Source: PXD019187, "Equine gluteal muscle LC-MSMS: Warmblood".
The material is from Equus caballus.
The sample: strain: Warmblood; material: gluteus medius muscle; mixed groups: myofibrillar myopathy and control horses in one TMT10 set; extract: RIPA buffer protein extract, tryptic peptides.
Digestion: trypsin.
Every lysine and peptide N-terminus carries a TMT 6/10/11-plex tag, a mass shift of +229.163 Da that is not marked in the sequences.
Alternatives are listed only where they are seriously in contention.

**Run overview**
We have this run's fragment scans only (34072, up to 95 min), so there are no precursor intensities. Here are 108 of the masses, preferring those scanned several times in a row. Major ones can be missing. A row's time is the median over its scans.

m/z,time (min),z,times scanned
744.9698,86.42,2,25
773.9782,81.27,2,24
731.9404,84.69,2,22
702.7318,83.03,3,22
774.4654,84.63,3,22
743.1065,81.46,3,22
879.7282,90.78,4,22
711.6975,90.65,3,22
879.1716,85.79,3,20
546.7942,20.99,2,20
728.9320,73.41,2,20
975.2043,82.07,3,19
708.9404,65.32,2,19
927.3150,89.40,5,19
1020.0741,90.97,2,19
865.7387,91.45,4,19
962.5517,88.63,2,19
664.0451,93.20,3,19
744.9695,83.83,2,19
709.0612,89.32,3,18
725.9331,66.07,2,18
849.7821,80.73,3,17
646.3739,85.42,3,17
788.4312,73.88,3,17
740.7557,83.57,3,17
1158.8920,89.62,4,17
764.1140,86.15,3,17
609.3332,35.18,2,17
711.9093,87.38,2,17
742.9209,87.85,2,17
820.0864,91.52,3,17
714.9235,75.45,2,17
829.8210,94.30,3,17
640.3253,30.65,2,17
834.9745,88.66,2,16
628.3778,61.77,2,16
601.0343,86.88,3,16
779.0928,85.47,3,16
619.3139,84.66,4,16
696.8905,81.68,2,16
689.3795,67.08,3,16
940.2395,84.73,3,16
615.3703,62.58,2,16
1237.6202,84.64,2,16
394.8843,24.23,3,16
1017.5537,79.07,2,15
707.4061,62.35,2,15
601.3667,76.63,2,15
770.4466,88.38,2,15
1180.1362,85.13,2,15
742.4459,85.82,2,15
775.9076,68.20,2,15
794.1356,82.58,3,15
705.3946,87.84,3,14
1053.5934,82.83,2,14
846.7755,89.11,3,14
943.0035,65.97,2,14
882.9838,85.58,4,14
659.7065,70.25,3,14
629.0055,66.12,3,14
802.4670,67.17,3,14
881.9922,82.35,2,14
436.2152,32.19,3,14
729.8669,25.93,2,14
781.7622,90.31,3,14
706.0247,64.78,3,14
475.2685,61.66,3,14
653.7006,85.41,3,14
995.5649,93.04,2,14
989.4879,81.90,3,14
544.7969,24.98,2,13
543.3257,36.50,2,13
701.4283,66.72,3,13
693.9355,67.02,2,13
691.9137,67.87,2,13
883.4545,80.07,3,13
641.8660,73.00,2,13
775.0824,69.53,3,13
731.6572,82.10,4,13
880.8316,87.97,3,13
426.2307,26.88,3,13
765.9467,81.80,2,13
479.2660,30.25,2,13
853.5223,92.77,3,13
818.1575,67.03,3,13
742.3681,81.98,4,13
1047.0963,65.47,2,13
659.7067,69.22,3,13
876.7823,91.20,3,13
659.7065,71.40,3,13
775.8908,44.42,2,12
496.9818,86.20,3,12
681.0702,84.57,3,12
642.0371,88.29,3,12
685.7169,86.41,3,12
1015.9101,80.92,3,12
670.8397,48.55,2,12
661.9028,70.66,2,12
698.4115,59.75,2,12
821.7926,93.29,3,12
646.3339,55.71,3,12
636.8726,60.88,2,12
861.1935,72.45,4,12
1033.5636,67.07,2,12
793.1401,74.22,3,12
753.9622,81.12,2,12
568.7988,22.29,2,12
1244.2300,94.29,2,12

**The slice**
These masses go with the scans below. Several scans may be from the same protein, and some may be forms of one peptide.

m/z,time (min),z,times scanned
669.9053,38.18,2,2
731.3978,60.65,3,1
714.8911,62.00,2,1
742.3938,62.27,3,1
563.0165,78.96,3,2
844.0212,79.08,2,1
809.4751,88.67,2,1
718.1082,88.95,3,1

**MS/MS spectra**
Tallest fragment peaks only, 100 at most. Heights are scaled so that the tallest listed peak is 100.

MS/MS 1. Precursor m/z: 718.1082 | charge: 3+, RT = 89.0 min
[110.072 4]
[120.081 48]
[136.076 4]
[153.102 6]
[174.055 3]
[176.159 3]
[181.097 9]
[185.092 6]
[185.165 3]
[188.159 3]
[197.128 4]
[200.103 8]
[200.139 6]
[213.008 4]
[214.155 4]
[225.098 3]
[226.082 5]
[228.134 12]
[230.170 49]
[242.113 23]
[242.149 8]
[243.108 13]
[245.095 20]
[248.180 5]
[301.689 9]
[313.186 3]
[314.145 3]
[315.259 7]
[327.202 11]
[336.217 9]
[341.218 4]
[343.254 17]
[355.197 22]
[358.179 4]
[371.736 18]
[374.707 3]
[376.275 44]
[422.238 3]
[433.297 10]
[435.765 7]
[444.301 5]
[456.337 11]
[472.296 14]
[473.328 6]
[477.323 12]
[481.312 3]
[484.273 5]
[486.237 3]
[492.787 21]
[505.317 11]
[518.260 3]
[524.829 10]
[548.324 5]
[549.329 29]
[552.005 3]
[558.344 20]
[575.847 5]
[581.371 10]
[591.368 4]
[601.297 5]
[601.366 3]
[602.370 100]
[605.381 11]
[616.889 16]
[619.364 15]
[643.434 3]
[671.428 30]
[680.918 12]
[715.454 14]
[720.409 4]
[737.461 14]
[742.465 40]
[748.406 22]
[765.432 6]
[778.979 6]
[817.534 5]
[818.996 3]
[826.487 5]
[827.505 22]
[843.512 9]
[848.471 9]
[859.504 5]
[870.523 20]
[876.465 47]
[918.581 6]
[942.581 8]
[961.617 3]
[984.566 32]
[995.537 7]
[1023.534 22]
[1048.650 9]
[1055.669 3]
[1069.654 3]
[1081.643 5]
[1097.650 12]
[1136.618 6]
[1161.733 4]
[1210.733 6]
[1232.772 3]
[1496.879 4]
Peaks accounted for: y1 376.275, y2 505.317, y3 602.370, y3++ 301.689, y4 715.454, y5 843.512, y6 942.581, y7 1055.669, b2 444.301, b3 558.344, b4 671.428, b5 742.465, b6 870.523, b7 984.566, b8 1097.650, b9 1210.733, y5-NH3 826.487, a4 643.434, a8 1069.654, internal LAQ 313.186, internal AQN 314.145, internal LNL 341.218, tag ion 230.170
Proposed sequence: TLNLAQNLLVQLPEK (prob. 0.98)

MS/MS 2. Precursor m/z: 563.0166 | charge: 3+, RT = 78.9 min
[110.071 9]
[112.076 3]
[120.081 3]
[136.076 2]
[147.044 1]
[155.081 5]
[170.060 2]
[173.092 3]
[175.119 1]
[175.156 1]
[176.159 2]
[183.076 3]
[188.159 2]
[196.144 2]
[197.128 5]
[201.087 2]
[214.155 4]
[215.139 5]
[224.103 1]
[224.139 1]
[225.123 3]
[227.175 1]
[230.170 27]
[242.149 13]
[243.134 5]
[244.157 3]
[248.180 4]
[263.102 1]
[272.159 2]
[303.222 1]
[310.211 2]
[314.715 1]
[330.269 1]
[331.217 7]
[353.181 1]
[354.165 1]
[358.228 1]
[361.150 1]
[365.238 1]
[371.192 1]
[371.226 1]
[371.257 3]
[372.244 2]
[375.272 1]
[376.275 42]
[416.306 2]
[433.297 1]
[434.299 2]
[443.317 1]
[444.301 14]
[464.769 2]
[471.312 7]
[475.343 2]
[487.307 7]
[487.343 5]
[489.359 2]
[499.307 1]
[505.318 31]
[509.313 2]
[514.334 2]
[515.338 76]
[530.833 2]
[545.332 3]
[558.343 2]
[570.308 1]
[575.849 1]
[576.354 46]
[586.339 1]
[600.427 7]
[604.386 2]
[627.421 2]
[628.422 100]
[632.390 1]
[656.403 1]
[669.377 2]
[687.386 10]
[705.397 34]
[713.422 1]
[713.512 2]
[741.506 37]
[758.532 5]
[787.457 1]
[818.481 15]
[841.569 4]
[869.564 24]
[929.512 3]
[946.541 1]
Peaks accounted for: y1 376.275, y2 505.318, y3 576.354, y4 705.397, y5 818.481, y6 946.541, b1 331.217, b2 444.301, b3 515.338, b4 628.422, b5 741.506, b6 869.564, y2-H2O 487.307, y2-H2O++ 244.157, y3-H2O 558.343, y4-H2O 687.386, y6-NH3 929.512, y6-H2O++ 464.769, a1 303.222, a2 416.306, a3 487.343, a4 600.427, a5 713.512, a6 841.569, internal EA-CO 173.092, internal EA-H2O 183.076, internal EA 201.087, internal LQ-CO 214.155, internal IE-CO 215.139, internal IE-H2O 225.123, internal IL 227.175, internal LQ 242.149, internal IE 243.134, internal QIE-H2O 353.181, internal QIE 371.192, tag ion 230.170
Proposed sequence: TLAILQIEAEK (prob. 0.99)

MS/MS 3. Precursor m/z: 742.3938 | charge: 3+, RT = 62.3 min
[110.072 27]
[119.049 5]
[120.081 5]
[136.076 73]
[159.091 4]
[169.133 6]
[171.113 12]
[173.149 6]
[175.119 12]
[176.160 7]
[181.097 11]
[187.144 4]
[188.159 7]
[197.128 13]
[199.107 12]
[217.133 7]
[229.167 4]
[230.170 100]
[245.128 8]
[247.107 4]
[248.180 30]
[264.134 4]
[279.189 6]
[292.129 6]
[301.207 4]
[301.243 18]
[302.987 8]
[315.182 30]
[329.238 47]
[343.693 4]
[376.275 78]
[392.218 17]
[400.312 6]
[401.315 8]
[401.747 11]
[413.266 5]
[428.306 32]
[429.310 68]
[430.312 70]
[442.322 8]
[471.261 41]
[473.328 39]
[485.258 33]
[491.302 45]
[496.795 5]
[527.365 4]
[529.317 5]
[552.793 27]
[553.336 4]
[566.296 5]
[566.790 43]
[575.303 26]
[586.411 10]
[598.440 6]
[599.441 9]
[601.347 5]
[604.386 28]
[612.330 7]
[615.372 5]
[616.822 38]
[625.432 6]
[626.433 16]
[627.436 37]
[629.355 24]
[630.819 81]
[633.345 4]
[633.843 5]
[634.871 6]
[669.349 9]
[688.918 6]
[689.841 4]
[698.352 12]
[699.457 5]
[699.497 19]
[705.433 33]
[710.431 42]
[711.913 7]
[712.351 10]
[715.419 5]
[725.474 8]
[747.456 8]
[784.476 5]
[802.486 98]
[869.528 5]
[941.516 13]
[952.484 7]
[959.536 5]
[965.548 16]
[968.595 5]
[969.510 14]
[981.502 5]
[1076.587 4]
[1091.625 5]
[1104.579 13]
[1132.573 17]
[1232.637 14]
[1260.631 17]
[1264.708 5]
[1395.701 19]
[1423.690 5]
Peaks accounted for: y1 376.275, y2 491.302, y3 604.386, y4 705.433, y5 802.486, y5++ 401.747, y6 965.548, b1 301.207, b4 629.355, b4++ 315.182, b5++ 343.693, b6++ 392.218, b7 969.510, b7++ 485.258, b8 1132.573, b8++ 566.790, b9 1260.631, b9++ 630.819, b10 1423.690, b10++ 712.351, y5-H2O 784.476, y7-NH3 1076.587, b4-NH3 612.330, b5-NH3 669.349, b7-NH3 952.484, a2 429.310, a7 941.516, a8 1104.579, a9 1232.637, a10 1395.701, internal PT-CO 171.113, internal PT-H2O 181.097, internal PT 199.107, internal YQ-CO 264.134, internal YQ 292.129, imm(Y) 136.076, imm(W) 159.091, tag ion 230.170
Proposed sequence: ARGDGPWYQYPTIDK (prob. 0.99)

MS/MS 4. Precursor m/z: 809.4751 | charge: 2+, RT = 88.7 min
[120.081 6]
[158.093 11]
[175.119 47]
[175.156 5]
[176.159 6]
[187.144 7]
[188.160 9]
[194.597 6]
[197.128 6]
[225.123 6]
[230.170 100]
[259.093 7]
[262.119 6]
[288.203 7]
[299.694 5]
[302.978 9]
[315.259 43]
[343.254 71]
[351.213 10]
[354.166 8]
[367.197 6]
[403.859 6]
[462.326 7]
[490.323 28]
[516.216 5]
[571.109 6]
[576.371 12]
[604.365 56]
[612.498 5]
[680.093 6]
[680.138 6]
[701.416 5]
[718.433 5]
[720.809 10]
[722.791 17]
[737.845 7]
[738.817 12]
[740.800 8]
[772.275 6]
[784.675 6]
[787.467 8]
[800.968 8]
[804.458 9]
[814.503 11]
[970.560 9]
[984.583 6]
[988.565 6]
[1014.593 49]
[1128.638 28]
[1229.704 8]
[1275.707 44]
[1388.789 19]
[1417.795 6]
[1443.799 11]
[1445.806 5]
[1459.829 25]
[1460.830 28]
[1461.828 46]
Peaks accounted for: y1 175.119, y2 288.203, y7 804.458, y9 1014.593, y10 1128.638, y11 1275.707, b1 343.254, b2 490.323, b3 604.365, b4 701.416, b5 814.503, b7 988.565, b9 1229.704, y1-NH3 158.093, b7-H2O 970.560, a1 315.259, a2 462.326, a3 576.371, p-NH3++ 800.968, internal FN 262.119, imm(F) 120.081, tag ion 230.170
Proposed sequence: LFNPLSSLQTLR (prob. 0.99)

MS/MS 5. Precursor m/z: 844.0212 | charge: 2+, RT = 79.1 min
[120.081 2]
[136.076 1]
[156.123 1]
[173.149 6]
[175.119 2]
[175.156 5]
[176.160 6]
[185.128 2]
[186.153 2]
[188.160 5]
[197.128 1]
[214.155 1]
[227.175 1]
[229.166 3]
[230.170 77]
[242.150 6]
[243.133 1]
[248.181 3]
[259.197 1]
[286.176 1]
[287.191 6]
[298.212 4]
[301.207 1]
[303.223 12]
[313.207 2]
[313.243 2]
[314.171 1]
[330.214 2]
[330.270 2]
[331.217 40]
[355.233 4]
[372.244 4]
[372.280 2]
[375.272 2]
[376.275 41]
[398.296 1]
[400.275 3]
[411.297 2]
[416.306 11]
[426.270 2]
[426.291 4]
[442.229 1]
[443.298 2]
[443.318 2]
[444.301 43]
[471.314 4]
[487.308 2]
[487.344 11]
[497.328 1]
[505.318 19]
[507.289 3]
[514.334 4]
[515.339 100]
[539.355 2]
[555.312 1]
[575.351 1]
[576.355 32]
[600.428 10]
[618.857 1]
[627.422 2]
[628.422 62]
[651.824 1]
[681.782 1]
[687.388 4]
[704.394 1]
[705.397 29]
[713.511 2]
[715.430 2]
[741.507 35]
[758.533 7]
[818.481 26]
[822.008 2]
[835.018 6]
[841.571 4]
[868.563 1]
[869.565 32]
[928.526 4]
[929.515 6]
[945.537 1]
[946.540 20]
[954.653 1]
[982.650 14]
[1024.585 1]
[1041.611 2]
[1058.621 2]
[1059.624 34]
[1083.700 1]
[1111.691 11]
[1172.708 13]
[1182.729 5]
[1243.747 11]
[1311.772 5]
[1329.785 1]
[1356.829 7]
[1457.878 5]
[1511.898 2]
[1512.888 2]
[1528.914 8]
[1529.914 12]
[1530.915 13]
The same neutral mass as scan 2, at another charge and at about the same time. The peaks in common include that scan's b5, b6, y1, y2, y3, y4, y5 and y6.
Peaks accounted for: y1 376.275, y2 505.318, y3 576.355, y4 705.397, y5 818.481, y6 946.540, y7 1059.624, y8 1172.708, y9 1243.747, y10 1356.829, b1 331.217, b2 444.301, b3 515.339, b4 628.422, b5 741.507, b6 869.565, b7 982.650, b8 1111.691, b9 1182.729, b10 1311.772, y2-H2O 487.308, y4-H2O 687.388, y6-H2O 928.526, y6-NH3 929.515, y7-H2O 1041.611, b2-H2O 426.291, b3-H2O 497.328, a1 303.223, a2 416.306, a3 487.344, a4 600.428, a5 713.511, a6 841.571, a7 954.653, a8 1083.700, p-H2O++ 835.018, internal LA 185.128, internal LQ-CO 214.155, internal IL 227.175, internal LQ 242.150, internal IE 243.133, internal LAI 298.212, internal IEA 314.171, internal ILQ 355.233, internal LAIL 411.297, internal AILQ 426.270, internal QIEA 442.229, tag ion 230.170
Proposed sequence: TLAILQIEAEK (prob. 0.99)

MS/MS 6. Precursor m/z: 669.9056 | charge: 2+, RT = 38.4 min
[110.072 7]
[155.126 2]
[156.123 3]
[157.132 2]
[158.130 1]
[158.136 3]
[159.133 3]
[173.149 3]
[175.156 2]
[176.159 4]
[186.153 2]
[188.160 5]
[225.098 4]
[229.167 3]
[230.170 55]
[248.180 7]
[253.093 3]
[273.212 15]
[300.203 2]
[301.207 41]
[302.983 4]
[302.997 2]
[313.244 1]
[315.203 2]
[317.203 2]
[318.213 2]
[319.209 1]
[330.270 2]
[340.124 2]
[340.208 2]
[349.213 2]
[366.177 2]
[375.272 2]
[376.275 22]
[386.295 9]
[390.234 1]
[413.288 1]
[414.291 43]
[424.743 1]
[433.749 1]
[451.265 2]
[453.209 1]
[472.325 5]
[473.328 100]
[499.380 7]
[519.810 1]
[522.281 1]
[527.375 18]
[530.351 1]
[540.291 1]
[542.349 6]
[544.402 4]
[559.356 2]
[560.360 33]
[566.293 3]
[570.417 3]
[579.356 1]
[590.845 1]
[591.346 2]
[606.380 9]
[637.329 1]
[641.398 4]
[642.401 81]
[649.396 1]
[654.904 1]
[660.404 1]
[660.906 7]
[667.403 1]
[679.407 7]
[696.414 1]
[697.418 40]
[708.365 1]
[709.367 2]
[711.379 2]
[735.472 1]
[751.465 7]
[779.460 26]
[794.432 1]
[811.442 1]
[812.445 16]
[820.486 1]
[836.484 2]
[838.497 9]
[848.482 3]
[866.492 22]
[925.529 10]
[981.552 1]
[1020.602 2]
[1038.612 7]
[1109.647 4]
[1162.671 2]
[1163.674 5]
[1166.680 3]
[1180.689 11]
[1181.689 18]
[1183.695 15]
Peaks accounted for: y1 376.275, y2 473.328, y3 560.360, y4 697.418, y4++ 349.213, y5 812.445, y6 925.529, y7 1038.612, y7++ 519.810, b1 301.207, b2 414.291, b3 527.375, b4 642.401, b5 779.460, b5++ 390.234, b6 866.492, b6++ 433.749, y3-H2O 542.349, y4-H2O 679.407, y4-H2O++ 340.208, y5-H2O 794.432, y7-H2O 1020.602, b6-H2O 848.482, b6-H2O++ 424.743, a1 273.212, a2 386.295, a3 499.380, a5 751.465, a6 838.497, p-H2O++ 660.906, internal HS 225.098, internal DH 253.093, internal DHS 340.124, internal IDH 366.177, internal IDHS 453.209, imm(H) 110.072, tag ion 230.170
Proposed sequence: ALIDHSPK (prob. 0.99)

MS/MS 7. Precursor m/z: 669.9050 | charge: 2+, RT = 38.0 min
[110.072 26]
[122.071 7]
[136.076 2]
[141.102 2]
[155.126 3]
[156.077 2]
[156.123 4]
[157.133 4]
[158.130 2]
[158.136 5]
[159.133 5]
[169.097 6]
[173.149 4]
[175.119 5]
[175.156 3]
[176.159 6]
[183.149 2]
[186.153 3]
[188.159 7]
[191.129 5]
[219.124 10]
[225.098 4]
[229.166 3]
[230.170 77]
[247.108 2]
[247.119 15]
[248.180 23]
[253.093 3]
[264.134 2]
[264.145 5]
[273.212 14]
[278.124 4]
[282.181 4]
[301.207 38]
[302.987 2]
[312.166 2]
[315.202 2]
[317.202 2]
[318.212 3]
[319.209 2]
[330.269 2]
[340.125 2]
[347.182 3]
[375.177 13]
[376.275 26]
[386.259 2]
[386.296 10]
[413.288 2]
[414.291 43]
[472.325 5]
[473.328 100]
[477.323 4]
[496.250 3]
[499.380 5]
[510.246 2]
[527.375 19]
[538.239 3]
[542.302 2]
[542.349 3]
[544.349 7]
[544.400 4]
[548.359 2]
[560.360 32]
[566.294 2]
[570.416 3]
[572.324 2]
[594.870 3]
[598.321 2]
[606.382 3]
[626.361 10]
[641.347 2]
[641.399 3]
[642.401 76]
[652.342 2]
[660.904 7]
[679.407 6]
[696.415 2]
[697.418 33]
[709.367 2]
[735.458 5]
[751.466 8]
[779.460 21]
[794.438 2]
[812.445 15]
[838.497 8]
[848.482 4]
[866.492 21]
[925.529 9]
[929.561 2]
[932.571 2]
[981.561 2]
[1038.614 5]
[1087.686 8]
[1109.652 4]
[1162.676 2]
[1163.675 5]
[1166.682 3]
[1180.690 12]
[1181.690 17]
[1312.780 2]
The same precursor as scan 6 and at about the same time. Recurring here: scan 6's b6, y1, y2, y3, y4, y5, y6 and y7.
Peaks accounted for: y1 376.275, y2 473.328, y3 560.360, y4 697.418, y5 812.445, y6 925.529, y7 1038.614, b1 301.207, b2 414.291, b3 527.375, b4 642.401, b5 779.460, b6 866.492, y3-H2O 542.349, y4-H2O 679.407, y5-H2O 794.438, b6-H2O 848.482, a1 273.212, a2 386.296, a3 499.380, a5 751.466, a6 838.497, p-H2O++ 660.904, internal HS 225.098, internal DH 253.093, internal DHS 340.125, imm(H) 110.072, tag ion 230.170
Proposed sequence: ALIDHSPK (prob. 0.99)

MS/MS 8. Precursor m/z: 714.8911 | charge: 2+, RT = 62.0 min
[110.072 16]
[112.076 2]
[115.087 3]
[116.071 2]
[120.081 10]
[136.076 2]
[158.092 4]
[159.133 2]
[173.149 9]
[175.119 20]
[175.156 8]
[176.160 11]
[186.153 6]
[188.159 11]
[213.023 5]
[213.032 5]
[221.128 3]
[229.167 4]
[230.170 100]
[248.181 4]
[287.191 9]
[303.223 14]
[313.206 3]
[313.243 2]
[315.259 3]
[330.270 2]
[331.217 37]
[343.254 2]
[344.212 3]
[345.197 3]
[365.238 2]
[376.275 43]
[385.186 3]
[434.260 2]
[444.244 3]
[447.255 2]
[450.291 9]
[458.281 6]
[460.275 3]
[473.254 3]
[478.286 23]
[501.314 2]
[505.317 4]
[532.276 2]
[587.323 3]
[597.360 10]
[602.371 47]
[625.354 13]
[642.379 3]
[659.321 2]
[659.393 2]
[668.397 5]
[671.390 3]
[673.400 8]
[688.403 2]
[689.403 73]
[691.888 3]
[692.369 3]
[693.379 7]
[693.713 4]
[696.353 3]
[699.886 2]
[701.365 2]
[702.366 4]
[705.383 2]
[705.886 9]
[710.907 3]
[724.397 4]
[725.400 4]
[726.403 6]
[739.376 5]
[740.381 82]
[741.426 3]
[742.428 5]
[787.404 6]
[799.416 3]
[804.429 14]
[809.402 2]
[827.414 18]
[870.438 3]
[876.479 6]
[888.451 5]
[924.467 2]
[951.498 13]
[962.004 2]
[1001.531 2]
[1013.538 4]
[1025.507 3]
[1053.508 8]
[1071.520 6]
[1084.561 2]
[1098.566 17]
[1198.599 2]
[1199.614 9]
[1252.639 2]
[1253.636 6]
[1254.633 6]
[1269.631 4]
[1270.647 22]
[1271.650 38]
Peaks accounted for: y1 376.275, y2 505.317, y3 602.371, y4 689.403, y5 804.429, y6 951.498, y7 1098.566, b1 331.217, b2 478.286, b3 625.354, b4 740.381, b5 827.414, b6 924.467, b7 1053.508, y4-H2O 671.390, y5-NH3 787.404, b2-H2O 460.275, b5-H2O 809.402, a1 303.223, a2 450.291, a3 597.360, a5 799.416, a7 1025.507, p-H2O++ 705.886, imm(F) 120.081, tag ion 230.170
Proposed sequence: TFFDSPEK (prob. 0.99)

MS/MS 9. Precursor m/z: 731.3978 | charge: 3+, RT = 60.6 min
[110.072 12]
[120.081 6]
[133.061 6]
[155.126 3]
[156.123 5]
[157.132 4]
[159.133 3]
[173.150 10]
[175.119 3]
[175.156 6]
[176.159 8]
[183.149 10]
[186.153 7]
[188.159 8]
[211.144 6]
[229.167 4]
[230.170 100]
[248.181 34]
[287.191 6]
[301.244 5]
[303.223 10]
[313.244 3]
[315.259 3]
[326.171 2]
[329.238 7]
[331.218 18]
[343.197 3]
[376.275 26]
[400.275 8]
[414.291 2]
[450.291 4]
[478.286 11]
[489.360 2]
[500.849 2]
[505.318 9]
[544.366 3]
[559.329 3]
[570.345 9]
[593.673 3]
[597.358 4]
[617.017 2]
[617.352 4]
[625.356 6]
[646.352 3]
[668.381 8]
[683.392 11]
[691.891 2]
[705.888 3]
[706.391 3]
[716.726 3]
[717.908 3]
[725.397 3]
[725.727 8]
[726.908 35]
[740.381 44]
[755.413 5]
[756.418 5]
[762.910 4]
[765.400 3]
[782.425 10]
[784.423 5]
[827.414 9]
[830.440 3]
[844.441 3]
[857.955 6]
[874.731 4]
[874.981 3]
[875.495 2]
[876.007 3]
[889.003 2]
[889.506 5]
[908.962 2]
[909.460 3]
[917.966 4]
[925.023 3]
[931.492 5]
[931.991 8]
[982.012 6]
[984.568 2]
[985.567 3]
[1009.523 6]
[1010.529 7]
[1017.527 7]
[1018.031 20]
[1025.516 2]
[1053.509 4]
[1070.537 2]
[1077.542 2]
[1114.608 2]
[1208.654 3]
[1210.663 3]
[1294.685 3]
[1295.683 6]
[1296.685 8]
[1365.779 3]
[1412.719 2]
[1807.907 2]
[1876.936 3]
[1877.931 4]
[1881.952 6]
Compared with scan 8, the neutral mass is about 763.40 Da heavier. Shared peaks include scan 8's b1, b2, b3, b4, b5, b7, y1 and y2. Moved by the same mass: scan 8's y3 to 1365.779 (y7 here).
Peaks accounted for: y1 376.275, y2 505.318, y3 668.381, y4 782.425, y5++ 570.345, y7 1365.779, y7++ 683.392, y8++ 726.908, y9++ 784.423, y10++ 857.955, y11++ 931.492, b1 331.218, b2 478.286, b3 625.356, b4 740.381, b5 827.414, b7 1053.509, b8++ 705.888, b9++ 762.910, b10++ 844.441, b11++ 908.962, y4-NH3 765.400, y8-H2O++ 717.908, a1 303.223, a2 450.291, a3 597.358, a7 1025.516, p-H2O+++ 725.397, p-NH3+++ 725.727, imm(F) 120.081, tag ion 230.170, b8++ M+1 706.391, b11++ M+1 909.460, y11++ M+1 931.991
Proposed sequence: TFFDSPEKNYEK (prob. 0.99)

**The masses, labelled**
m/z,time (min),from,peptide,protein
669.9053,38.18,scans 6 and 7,ALIDHSPK,NDUFB5
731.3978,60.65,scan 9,TFFDSPEKNYEK,NDUFB5
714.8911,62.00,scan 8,TFFDSPEK,NDUFB5
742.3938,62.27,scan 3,ARGDGPWYQYPTIDK,NDUFB5
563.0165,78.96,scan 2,TLAILQIEAEK,NDUFB5
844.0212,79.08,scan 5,TLAILQIEAEK,NDUFB5
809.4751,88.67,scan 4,LFNPLSSLQTLR,CPN2
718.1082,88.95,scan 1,TLNLAQNLLVQLPEK,CPN2

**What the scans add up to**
- Scans 1 and 4: 2 peptides of Carboxypeptidase N subunit 2 (CPN2, A0A9L0SFU2). These scans cover residues 216-242 of its 590 residues.
- Scans 2, 3, 5, 6, 7, 8 and 9: 5 peptides of NADH dehydrogenase [ubiquinone] 1 beta subcomplex subunit 5, mitochondrial (NDUFB5, F7CB31). These scans cover residues 179-201 and 217-239 of its 244 residues.